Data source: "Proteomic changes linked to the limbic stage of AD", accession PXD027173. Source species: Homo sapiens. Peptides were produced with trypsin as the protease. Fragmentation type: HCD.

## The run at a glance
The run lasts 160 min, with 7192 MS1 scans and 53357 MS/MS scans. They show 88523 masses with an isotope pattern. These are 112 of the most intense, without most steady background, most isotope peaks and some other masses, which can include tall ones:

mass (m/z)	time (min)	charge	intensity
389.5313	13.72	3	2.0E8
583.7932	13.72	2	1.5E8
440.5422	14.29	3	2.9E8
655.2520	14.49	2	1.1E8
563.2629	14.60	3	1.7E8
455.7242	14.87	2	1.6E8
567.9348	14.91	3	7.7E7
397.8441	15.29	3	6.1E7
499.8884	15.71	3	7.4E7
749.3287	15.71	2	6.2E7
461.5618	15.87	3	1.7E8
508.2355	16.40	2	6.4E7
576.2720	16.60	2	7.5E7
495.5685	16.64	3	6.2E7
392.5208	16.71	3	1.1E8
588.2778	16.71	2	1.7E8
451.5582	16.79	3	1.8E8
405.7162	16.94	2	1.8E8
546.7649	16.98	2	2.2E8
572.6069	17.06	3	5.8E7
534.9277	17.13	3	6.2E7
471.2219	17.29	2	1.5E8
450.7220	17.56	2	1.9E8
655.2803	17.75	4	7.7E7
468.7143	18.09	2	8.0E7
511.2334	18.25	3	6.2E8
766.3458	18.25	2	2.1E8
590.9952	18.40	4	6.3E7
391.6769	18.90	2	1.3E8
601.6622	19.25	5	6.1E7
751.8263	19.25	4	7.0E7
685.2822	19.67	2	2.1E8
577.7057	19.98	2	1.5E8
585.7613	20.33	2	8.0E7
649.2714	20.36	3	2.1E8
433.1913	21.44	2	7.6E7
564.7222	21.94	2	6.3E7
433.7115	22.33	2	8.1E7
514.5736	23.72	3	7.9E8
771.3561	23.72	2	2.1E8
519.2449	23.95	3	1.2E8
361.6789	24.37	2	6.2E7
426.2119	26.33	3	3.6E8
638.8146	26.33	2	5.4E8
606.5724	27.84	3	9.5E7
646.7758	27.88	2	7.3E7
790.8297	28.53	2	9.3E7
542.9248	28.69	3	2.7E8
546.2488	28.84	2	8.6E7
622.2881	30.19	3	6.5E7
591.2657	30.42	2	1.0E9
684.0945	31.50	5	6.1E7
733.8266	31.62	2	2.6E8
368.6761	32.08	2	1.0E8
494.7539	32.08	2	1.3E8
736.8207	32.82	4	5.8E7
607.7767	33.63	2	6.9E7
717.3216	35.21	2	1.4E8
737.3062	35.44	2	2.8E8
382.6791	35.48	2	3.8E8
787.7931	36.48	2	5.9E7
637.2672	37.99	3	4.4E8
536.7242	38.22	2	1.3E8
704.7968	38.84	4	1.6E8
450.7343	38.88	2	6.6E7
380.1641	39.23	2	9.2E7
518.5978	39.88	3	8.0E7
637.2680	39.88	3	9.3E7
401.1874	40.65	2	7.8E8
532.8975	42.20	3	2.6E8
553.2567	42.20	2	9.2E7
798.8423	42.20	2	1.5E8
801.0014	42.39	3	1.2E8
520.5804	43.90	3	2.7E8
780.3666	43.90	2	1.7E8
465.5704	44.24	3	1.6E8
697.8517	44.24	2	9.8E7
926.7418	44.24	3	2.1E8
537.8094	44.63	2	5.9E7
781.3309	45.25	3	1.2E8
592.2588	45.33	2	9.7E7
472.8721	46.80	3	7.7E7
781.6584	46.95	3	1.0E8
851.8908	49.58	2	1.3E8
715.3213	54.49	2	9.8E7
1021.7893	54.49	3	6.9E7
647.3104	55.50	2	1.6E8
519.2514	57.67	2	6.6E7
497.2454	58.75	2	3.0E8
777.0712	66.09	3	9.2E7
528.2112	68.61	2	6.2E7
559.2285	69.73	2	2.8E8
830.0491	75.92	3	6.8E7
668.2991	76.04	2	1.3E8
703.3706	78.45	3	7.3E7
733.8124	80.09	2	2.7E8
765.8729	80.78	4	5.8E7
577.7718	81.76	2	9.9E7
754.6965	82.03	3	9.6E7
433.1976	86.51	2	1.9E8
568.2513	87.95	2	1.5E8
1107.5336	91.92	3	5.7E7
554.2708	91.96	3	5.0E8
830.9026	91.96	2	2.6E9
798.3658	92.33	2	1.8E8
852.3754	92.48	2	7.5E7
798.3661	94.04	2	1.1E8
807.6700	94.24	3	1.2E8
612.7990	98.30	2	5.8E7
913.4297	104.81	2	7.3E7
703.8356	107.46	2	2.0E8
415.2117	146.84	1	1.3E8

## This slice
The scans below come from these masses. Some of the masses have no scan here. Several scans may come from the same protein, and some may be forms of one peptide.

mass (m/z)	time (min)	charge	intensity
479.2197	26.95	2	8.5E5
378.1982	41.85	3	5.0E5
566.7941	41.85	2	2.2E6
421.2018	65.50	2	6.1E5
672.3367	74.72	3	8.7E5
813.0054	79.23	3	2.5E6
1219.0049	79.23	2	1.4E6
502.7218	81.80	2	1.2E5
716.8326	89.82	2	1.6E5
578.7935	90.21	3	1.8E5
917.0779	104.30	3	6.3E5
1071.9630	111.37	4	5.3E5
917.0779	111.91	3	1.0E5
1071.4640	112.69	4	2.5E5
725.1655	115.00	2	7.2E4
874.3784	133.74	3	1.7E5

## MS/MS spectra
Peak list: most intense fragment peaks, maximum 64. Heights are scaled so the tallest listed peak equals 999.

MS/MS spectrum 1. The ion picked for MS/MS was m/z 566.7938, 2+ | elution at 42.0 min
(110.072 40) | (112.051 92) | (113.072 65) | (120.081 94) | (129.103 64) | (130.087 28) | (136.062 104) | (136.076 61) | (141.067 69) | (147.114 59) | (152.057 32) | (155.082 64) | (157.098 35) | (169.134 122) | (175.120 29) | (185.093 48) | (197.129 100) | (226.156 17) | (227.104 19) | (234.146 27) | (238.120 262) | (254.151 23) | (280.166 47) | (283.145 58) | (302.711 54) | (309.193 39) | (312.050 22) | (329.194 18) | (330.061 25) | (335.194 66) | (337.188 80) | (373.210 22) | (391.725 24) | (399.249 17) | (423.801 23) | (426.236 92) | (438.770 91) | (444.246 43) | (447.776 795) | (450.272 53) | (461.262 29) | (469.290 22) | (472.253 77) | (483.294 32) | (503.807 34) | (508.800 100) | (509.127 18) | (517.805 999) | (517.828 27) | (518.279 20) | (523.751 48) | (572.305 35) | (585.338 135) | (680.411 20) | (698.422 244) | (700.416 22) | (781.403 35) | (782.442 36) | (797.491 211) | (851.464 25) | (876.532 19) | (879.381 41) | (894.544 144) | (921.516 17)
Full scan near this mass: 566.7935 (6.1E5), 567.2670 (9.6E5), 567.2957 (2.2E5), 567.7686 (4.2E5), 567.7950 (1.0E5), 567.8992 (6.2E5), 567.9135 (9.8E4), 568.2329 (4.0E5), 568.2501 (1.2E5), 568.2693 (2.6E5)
Peak identities: y1 (147.114); y2 (234.146); y3 (335.194); y4 (472.253); y5 (585.338); y6 (698.422); y7 (797.491); y7^2 (399.249); y8 (894.544); y8^2 (447.776); y9^2 (483.294); y1-H2O (129.103); y1-NH3 (130.087); y6-H2O (680.411); y8-H2O (876.532); y8-H2O^2 (438.770); b2-H3PO4 (141.067); b3-H3PO4 (238.120); b4-H3PO4 (337.188); b5-H3PO4 (450.272); b7-H3PO4 (700.416); p-H3PO4^2 (517.805); int(PV-CO) (169.134); int(PV) (197.129); imm H (110.072)
Assignment: S[Phospho]APVLIHTSK
Probability: 99%
From: Isoform 3 of Ral GTPase-activating protein subunit alpha-1 (RALGAPA1, Q6GYQ0-3)

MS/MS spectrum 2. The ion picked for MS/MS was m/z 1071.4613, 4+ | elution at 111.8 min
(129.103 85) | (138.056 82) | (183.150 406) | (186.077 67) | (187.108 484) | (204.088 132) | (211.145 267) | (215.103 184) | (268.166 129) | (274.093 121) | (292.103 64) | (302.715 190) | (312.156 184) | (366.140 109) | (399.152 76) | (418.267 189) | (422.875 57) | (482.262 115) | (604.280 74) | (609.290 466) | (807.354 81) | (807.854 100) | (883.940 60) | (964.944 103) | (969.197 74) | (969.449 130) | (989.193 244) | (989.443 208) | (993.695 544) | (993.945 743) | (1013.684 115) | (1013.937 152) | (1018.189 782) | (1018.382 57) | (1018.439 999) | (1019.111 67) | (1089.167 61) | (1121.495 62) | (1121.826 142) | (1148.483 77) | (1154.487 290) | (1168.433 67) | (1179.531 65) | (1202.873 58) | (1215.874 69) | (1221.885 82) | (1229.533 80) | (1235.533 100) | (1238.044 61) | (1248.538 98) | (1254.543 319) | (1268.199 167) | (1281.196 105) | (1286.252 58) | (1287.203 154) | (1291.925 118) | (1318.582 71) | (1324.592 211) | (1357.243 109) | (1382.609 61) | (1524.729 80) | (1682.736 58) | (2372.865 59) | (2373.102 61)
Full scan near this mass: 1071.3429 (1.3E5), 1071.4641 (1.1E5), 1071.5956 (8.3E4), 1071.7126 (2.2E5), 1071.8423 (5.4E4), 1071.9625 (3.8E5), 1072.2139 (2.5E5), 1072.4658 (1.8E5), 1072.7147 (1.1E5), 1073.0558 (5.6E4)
Peak identities: y4 (418.267); y14 (1524.729); y16^2 (883.940); b2 (215.103); b3 (312.156); b5 (482.262); y1-H2O (129.103); y21-H3PO4^2 (1179.531); y25-H3PO4^2 (1382.609); a2 (187.108)
Assignment: DVPLGPEDPKEEDGSFDYS[Phospho]DEDNKPLQGSQTS[Phospho]LDGTIK
Probability: 25%
Close rivals: DVPLGPEDPKEEDGSFDYS[Phospho]DEDNKPLQGSQT[Phospho]SLDGTIK (10%); DVPLGPEDPKEEDGSFDYS[Phospho]DEDNKPLQGS[Phospho]QTSLDGTIK (5%)
From: Neurofascin (NFASC, O94856), if the peptide is right

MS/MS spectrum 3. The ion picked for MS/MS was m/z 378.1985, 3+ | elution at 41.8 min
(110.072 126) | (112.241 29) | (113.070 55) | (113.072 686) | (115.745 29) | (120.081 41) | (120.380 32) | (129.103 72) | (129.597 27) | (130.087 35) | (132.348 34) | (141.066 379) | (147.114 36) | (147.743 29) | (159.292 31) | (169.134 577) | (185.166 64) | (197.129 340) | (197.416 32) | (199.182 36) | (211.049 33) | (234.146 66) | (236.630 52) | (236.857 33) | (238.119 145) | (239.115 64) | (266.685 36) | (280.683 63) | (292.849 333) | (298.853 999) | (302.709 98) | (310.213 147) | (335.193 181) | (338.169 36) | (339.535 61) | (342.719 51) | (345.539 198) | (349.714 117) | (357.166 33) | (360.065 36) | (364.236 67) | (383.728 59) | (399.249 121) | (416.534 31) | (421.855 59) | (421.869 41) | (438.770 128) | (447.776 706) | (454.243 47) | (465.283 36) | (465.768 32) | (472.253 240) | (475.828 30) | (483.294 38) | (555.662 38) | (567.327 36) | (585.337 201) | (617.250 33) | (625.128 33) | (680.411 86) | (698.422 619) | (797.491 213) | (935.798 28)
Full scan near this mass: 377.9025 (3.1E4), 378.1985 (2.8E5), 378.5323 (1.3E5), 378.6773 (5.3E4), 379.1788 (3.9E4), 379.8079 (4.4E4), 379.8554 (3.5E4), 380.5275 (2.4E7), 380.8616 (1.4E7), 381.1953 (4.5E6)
Same neutral mass as scan 1, in a different charge state and at about the same time. Recurring here: that scan's y3, y4, y5, y6, y7, y7^2, y8^2 and y9^2.
Peak identities: y1 (147.114); y2 (234.146); y3 (335.193); y4 (472.253); y4^2 (236.630); y5 (585.337); y6 (698.422); y6^2 (349.714); y7 (797.491); y7^2 (399.249); y8^2 (447.776); y8^3 (298.853); y9^2 (483.294); y1-H2O (129.103); y1-NH3 (130.087); y4-H2O (454.243); y5-H2O (567.327); y6-H2O (680.411); y8-H2O^2 (438.770); b2-H3PO4 (141.066); b3-H3PO4 (238.119); a2 (211.049); p-H3PO4^3 (345.539); int(PV-CO) (169.134); int(PV) (197.129); int(HT) (239.115); int(PVL) (310.213); int(LIH) (364.236); int(LIHT) (465.283); imm H (110.072)
Assignment: S[Phospho]APVLIHTSK
Probability: 99%
From: Isoform 3 of Ral GTPase-activating protein subunit alpha-1 (RALGAPA1, Q6GYQ0-3)

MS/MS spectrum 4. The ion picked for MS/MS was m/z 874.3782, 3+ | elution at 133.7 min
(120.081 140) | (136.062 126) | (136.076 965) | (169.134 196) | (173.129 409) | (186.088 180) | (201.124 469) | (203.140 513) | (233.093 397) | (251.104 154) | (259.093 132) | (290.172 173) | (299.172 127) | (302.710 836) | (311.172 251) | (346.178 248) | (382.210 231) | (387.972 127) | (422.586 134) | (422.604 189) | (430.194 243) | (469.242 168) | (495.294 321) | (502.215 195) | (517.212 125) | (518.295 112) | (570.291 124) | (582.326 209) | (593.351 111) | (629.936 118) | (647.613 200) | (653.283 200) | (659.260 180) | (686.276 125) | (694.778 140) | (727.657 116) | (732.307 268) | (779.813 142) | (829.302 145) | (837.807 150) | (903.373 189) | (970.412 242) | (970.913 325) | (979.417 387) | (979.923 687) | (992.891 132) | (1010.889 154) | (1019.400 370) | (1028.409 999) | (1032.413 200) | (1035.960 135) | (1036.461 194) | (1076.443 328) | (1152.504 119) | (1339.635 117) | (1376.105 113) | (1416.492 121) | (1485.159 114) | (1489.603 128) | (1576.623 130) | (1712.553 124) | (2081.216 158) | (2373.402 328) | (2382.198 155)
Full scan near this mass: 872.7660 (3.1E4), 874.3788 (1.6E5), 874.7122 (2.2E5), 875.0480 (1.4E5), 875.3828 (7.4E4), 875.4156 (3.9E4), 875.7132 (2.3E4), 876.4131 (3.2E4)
Peak identities: y2 (203.140); y3 (290.172); b4 (502.215); b6 (732.307); b8 (903.373); b9 (1032.413); b15^2 (837.807); b18^2 (992.891); b19^2 (1028.409); b12-H3PO4^2 (659.260); b13-H3PO4^2 (694.778); b14-H3PO4 (1489.603); b15-H3PO4 (1576.623); b15-NH3^2 (829.302); b19-H3PO4^2 (979.417); b19-H2O^2 (1019.400); b20-H3PO4^2 (1035.960); b20-NH3^2 (1076.443); int(NAI) (299.172); int(PVN) (311.172); int(PVNA) (382.210); int(PVNAI) (495.294); imm Y (136.076); b19-H3PO4^2 isotope (979.923); b20-H3PO4^2 isotope (1036.461)
Assignment: DKEETEGNES[Phospho]SEATSPVNAIYSLA
Probability: 55%
Close rivals: DKEETEGNESS[Phospho]EATSPVNAIYSLA (40%)
From: Neurofascin (NFASC, O94856)

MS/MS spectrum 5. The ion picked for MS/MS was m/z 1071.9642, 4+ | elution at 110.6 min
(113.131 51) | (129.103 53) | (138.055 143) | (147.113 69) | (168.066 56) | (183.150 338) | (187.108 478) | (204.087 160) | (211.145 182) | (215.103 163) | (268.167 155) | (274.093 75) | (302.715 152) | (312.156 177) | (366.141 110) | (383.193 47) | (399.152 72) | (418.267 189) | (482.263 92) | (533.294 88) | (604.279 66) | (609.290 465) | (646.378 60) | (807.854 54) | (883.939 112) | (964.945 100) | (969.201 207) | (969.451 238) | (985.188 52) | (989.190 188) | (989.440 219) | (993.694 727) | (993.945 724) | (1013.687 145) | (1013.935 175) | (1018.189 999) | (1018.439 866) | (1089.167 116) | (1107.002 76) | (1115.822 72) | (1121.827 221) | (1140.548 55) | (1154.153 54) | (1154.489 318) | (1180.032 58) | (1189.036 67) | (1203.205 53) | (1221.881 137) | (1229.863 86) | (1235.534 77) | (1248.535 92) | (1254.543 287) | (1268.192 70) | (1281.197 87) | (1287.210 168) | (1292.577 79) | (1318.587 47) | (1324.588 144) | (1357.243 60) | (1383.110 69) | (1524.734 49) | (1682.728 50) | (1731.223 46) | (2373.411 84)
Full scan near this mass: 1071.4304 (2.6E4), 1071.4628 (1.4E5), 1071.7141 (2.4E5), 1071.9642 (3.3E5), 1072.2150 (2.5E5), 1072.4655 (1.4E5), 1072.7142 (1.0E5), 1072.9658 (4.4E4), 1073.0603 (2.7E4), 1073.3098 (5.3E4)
Peak identities: y1 (147.113); y4 (418.267); y5 (533.294); y6 (646.378); y14 (1524.734); y16^2 (883.939); y20^2 (1107.002); y30^3 (1154.153); b2 (215.103); b3 (312.156); b5 (482.263); y1-H2O (129.103); y21-NH3^2 (1180.032); a2 (187.108); y30^3 isotope (1154.489)
Assignment: DVPLGPEDPKEEDGS[Phospho]FDYSDEDNKPLQGSQTS[Phospho]LDGTIK at M+2
Probability: 30%
Close rivals: DVPLGPEDPKEEDGS[Phospho]FDYSDEDNKPLQGSQT[Phospho]SLDGTIK at M+2 (20%); DVPLGPEDPKEEDGS[Phospho]FDYSDEDNKPLQGS[Phospho]QTSLDGTIK at M+2 (15%)
From: Neurofascin (NFASC, O94856), if the peptide is right

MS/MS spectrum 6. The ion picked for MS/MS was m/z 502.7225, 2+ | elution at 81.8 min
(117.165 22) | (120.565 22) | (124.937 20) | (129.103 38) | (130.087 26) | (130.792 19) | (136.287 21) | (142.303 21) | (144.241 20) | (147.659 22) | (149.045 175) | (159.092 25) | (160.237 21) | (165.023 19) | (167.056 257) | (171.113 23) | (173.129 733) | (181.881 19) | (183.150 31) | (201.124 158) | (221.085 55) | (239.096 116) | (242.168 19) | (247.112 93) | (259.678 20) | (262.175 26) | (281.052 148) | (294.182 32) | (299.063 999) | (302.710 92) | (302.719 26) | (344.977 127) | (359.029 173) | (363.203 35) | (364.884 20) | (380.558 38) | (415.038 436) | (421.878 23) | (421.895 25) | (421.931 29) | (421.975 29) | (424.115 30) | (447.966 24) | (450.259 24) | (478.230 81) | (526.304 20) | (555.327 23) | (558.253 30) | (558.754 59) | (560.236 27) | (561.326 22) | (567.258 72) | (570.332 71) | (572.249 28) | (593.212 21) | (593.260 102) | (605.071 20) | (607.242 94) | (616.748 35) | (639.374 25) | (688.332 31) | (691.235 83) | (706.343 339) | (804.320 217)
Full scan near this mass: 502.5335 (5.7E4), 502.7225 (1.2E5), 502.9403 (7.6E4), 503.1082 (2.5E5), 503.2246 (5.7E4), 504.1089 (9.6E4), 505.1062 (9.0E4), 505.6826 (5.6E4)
Peak identities: y2 (294.182); y5 (691.235); y6 (804.320); b2 (201.124); y1-H2O (129.103); y1-NH3 (130.087); y3-H3PO4 (363.203); y4-H3PO4 (478.230); y5-H3PO4 (593.260); y6-H3PO4 (706.343); a2 (173.129)
Assignment: SILDDS[Phospho]FK
Probability: 99%
From: Hephaestin (HEPH, Q9BQS7)

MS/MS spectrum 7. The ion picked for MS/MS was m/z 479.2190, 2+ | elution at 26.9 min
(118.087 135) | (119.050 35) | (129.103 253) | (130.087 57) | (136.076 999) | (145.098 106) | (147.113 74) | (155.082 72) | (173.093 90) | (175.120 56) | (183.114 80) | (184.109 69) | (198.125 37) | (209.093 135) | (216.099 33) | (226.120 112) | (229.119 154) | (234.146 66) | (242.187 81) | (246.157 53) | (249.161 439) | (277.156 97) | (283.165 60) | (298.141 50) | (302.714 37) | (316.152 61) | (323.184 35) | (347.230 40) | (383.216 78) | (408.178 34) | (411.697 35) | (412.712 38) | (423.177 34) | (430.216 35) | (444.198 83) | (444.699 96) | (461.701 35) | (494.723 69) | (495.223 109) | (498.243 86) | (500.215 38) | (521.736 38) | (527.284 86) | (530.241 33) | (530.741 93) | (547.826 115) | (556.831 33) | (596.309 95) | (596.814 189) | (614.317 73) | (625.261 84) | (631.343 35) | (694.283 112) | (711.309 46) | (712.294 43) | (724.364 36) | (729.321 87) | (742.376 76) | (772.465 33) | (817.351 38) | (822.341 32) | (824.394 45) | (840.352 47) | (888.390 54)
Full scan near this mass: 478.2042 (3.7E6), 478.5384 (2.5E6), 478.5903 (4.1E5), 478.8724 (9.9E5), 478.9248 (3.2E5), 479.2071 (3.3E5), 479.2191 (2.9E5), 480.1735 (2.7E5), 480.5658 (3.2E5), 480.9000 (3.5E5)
Peak identities: y1 (118.087); b2 (242.187); b5 (625.261); b6 (712.294); b7 (840.352); y2-NH3 (229.119); y3-NH3 (316.152); b5-H3PO4 (527.284); b6-H3PO4 (614.317); b6-H2O (694.283); b7-H3PO4 (742.376); b7-H2O (822.341)
Assignment: KLS[Phospho]SESQV
Probability: 70%
Close rivals: KLSS[Phospho]ESQV (30%)
From: Low-density lipoprotein receptor-related protein 4 (LRP4, O75096)

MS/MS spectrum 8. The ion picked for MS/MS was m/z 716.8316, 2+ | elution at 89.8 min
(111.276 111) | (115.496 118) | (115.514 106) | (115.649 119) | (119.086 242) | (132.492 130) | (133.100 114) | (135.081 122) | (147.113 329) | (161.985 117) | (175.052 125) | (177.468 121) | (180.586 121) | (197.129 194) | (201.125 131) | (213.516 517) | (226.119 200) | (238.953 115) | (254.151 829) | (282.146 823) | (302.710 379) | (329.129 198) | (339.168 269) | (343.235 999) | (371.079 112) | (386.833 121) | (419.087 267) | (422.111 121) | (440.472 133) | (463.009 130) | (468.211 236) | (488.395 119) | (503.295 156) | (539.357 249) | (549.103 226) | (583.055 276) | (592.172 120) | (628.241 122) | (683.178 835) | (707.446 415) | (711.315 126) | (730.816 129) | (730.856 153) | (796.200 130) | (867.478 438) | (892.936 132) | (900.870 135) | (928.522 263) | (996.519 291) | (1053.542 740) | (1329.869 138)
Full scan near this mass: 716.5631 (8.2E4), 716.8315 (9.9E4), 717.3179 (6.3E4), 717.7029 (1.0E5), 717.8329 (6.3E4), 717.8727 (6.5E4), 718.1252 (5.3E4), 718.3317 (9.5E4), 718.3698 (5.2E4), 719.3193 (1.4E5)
Peak identities: y1 (147.113); y3 (343.235); y5 (539.357); y7 (707.446); y8 (867.478); y9 (996.519); y10 (1053.542); b3-H3PO4 (282.146); b4-H3PO4 (339.168); b5-H3PO4 (468.211); b6-H3PO4 (628.241); int(C[Carbamidomethyl]PA) (329.129)
Assignment: [Acetyl]-AS[Phospho]VGEC[Carbamidomethyl]PAPVPVK
Probability: 99%
From: ATP synthase F(0) complex subunit f, mitochondrial (ATP5MF, P56134)

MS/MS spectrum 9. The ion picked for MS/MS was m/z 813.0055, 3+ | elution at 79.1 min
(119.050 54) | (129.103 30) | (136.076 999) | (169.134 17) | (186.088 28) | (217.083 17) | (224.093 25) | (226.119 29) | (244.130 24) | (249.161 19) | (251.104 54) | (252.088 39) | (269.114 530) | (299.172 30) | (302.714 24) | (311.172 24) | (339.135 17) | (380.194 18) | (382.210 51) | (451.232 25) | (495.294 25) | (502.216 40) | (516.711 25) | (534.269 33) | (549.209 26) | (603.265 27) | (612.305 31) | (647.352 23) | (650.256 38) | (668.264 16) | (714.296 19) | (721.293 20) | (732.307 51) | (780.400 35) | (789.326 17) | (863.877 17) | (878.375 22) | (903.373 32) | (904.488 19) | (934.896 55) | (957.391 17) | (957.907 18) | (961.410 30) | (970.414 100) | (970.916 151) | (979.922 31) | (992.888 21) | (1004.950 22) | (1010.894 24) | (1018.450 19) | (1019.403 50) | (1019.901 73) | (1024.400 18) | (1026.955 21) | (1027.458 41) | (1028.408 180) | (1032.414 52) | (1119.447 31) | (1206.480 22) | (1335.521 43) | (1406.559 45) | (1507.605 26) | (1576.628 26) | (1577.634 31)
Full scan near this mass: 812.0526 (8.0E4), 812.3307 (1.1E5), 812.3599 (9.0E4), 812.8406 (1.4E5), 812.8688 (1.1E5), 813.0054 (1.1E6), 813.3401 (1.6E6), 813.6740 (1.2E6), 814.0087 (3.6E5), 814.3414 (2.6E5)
Peak identities: y2 (269.114); b2 (244.130); b4 (502.216); b5 (603.265); b6 (732.307); b7 (789.326); b8 (903.373); b9 (1032.414); b9^2 (516.711); b10 (1119.447); b11 (1206.480); b12 (1335.521); b12^2 (668.264); b13 (1406.559); b14 (1507.605); b18^2 (992.888); b19^2 (1028.408); y2-H2O (251.104); b2-H2O (226.119); b6-H2O (714.296); b15-H3PO4 (1576.628); b19-H2O^2 (1019.403); b19-NH3^2 (1019.901); int(NA) (186.088); int(ES) (217.083); int(NAI) (299.172); int(PVN) (311.172); int(PVNA) (382.210); int(PVNAI) (495.294); imm Y (136.076); b15-H3PO4 isotope (1577.634)
Assignment: DKEETEGNESSEATS[Phospho]PVNAIYS
Probability: 98%
From: Neurofascin (NFASC, O94856)

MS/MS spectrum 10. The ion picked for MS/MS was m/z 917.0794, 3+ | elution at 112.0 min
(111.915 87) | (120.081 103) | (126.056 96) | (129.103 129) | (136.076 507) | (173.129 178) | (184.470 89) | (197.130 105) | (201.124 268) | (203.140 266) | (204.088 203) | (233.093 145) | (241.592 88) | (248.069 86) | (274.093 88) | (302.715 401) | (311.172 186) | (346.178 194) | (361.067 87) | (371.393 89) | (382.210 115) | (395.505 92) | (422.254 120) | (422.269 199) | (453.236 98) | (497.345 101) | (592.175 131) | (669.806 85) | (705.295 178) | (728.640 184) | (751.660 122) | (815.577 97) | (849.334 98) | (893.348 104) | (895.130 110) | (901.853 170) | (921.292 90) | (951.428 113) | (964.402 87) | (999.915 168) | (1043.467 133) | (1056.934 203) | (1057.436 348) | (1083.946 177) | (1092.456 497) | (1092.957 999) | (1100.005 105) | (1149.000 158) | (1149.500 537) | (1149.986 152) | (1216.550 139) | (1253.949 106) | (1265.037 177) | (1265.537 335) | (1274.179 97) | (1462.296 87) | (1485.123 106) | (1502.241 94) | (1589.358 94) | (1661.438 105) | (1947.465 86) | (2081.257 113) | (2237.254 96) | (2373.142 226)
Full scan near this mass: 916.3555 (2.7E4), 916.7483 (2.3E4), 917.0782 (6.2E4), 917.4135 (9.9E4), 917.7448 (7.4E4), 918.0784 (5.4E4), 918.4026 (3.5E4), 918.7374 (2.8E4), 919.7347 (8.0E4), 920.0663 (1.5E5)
Peak identities: y2 (203.140); y4 (453.236); b16^2 (901.853); b18^2 (999.915); b19^2 (1056.934); b20^2 (1092.456); b21^2 (1149.000); b16-NH3^2 (893.348); b20-H3PO4^2 (1043.467); b20-NH3^2 (1083.946); b21-H3PO4^2 (1100.005); b23-H2O^2 (1265.037); b23-NH3^2 (1265.537); int(PVN) (311.172); int(PVNA) (382.210); imm Y (136.076); b19^2 isotope (1057.436); b20^2 isotope (1092.957)
Assignment: KDKEETEGNESSEATS[Phospho]PVNAIYSLA
Probability: 70%
Close rivals: KDKEETEGNESSEAT[Phospho]SPVNAIYSLA (10%); KDKEETEGNESS[Phospho]EATSPVNAIYSLA (5%)
From: Neurofascin (NFASC, O94856)

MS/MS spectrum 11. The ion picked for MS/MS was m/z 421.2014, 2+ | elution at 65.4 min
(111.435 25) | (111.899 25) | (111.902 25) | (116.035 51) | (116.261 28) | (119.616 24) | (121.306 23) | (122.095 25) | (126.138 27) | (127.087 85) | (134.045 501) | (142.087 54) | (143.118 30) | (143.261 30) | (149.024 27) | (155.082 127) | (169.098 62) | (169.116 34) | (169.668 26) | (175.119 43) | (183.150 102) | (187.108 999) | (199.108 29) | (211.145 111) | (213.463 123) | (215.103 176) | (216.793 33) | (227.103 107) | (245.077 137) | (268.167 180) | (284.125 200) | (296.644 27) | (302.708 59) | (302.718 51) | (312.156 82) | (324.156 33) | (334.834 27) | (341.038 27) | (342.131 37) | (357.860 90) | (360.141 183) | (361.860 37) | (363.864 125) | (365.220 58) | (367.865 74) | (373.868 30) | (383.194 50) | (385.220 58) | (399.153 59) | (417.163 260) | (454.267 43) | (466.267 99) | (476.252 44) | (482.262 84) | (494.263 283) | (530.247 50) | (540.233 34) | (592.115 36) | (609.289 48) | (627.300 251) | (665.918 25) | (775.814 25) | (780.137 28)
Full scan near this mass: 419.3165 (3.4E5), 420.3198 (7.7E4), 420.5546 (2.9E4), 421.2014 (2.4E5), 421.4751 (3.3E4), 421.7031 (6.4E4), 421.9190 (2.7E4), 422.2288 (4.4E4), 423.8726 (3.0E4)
Peak identities: y1 (134.045); y3 (360.141); y4 (417.163); y5 (530.247); y6 (627.300); b2 (215.103); b3 (312.156); b5 (482.262); y1-H2O (116.035); y2-H2O (245.077); y3-H2O (342.131); y4-H2O (399.153); y6-H2O (609.289); a2 (187.108); a5 (454.267); int(GP-CO) (127.087); int(GP) (155.082); int(PL-CO) (183.150); int(PE-CO) (199.108); int(PL) (211.145); int(PE) (227.103); int(PLG) (268.167); int(GPE) (284.125); int(PLGP) (365.220); int(PLGPE) (494.263)
Assignment: DVPLGPED
Probability: 98%
From: Neurofascin (NFASC, O94856)

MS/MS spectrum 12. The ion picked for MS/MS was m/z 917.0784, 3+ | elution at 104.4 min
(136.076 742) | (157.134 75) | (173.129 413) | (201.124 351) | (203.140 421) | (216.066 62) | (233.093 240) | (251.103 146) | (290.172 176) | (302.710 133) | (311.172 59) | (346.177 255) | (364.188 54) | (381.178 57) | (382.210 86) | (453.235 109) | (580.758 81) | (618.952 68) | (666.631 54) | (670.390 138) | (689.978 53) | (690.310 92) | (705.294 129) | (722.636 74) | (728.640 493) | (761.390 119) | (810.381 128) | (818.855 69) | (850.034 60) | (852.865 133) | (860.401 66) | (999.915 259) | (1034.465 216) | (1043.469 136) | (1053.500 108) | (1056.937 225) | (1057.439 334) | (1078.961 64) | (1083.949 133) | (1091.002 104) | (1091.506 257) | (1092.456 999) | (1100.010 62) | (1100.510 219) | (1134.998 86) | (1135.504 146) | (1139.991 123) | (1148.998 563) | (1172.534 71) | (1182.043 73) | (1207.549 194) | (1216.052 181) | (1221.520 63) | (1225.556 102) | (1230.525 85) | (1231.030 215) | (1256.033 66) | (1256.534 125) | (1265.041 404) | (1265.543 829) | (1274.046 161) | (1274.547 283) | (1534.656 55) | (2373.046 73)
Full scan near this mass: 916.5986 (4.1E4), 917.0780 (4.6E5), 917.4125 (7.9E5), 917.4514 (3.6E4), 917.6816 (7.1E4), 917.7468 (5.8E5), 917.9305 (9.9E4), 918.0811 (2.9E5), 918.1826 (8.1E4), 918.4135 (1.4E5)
Peak identities: y2 (203.140); y3 (290.172); y4 (453.235); b7 (860.401); b10^2 (580.758); b14 (1534.656); b18^2 (999.915); b19^2 (1056.937); b20^2 (1092.456); b21^2 (1148.998); b22^2 (1230.525); b23^2 (1274.046); b16-H3PO4^2 (852.865); b20-H3PO4^2 (1043.469); b20-NH3^2 (1083.949); b21-H3PO4^2 (1100.010); b21-H2O^2 (1139.991); b22-H2O^2 (1221.520); b23-H2O^2 (1265.041); b23-NH3^2 (1265.543); int(SL-CO) (173.129); int(SL) (201.124); int(YS-H2O) (233.093); int(YS) (251.103); int(PVN) (311.172); int(IYS-H2O) (346.177); int(IYS) (364.188); int(PVNA) (382.210); imm Y (136.076); b19^2 isotope (1057.439); b22^2 isotope (1231.030); b23^2 isotope (1274.547)
Assignment: KDKEETEGNESSEATS[Phospho]PVNAIYSLA
Probability: 80%
Close rivals: KDKEETEGNESSEAT[Phospho]SPVNAIYSLA (5%)
From: Neurofascin (NFASC, O94856)

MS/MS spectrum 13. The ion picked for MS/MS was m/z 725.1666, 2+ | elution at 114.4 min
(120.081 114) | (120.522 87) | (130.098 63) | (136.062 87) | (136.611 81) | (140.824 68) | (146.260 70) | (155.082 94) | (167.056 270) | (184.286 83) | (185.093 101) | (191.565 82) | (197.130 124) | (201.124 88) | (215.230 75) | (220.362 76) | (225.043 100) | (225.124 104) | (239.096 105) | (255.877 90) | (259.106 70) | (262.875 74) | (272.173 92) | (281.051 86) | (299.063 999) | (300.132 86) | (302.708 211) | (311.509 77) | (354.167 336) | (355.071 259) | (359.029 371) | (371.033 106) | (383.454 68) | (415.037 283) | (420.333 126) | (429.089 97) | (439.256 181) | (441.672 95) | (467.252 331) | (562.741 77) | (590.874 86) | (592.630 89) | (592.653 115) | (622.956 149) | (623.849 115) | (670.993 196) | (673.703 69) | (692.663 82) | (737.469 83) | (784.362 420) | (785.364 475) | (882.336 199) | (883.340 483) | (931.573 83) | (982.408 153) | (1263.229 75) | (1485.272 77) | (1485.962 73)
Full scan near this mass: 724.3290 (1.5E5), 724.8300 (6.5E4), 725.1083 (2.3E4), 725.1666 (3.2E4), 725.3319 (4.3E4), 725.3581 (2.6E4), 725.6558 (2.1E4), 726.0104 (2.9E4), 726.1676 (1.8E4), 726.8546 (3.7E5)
Peak identities: none made
Assignment: no confident match

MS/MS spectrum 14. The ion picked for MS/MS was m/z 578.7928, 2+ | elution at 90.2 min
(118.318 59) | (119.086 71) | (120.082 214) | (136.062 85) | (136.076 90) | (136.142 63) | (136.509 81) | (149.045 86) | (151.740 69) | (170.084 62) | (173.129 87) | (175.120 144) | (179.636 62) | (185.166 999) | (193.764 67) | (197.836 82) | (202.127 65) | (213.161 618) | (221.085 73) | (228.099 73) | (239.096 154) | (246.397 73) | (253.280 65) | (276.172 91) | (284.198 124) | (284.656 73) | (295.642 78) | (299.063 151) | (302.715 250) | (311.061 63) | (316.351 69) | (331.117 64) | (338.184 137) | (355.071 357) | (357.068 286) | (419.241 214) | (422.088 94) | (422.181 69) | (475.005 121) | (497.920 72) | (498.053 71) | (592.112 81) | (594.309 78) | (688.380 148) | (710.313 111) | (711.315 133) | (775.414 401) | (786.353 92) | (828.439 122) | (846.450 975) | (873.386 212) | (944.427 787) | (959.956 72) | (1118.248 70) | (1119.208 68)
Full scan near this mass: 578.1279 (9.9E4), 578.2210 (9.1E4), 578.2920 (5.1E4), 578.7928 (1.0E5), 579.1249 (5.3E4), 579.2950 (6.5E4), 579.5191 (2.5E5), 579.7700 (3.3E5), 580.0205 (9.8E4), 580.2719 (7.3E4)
Peak identities: y1 (175.120); y3 (419.241); y6 (786.353); y7 (873.386); y8 (944.427); b2 (213.161); b3 (284.198); y6-H3PO4 (688.380); y7-H3PO4 (775.414); y8-H3PO4 (846.450); a2 (185.166); imm F (120.082)
Assignment: VLASSLS[Phospho]PFR
Probability: 85%
Close rivals: VLASS[Phospho]LSPFR (10%)
From: Serine-rich coiled-coil domain-containing protein 1 (CCSER1, Q9C0I3)

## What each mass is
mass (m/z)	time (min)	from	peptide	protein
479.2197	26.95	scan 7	KLS[Phospho]SESQV (site uncertain)	LRP4
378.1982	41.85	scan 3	S[Phospho]APVLIHTSK	RALGAPA1
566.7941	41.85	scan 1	S[Phospho]APVLIHTSK	RALGAPA1
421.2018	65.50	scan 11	DVPLGPED	NFASC
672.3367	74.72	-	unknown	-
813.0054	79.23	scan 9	DKEETEGNESSEATS[Phospho]PVNAIYS	NFASC
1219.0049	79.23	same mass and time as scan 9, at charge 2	DKEETEGNESSEATS[Phospho]PVNAIYS	NFASC
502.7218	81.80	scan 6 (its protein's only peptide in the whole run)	SILDDS[Phospho]FK	HEPH (rests on one peptide)
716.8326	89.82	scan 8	[Acetyl]-AS[Phospho]VGEC[Carbamidomethyl]PAPVPVK	ATP5MF
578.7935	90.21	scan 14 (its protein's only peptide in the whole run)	VLASSLS[Phospho]PFR (site uncertain)	CCSER1 (rests on one peptide)
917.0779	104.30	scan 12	KDKEETEGNESSEATS[Phospho]PVNAIYSLA (site uncertain)	NFASC
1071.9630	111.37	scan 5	DVPLGPEDPKEEDGS[Phospho]FDYSDEDNKPLQGSQTS[Phospho]LDGTIK at M+2 (only a guess)	NFASC, if the peptide is right
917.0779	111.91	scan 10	KDKEETEGNESSEATS[Phospho]PVNAIYSLA (site uncertain)	NFASC
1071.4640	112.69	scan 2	DVPLGPEDPKEEDGSFDYS[Phospho]DEDNKPLQGSQTS[Phospho]LDGTIK (only a guess)	NFASC, if the peptide is right
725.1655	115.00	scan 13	unknown	-
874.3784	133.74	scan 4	DKEETEGNES[Phospho]SEATSPVNAIYSLA (site uncertain)	NFASC

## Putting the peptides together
- Scans 4, 9, 10, 11 and 12: 4 peptides of Neurofascin (NFASC, O94856). These scans cover residues 1253-1260 and 1323-1347 of its 1347 residues. Scans 2 and 5 may belong here too.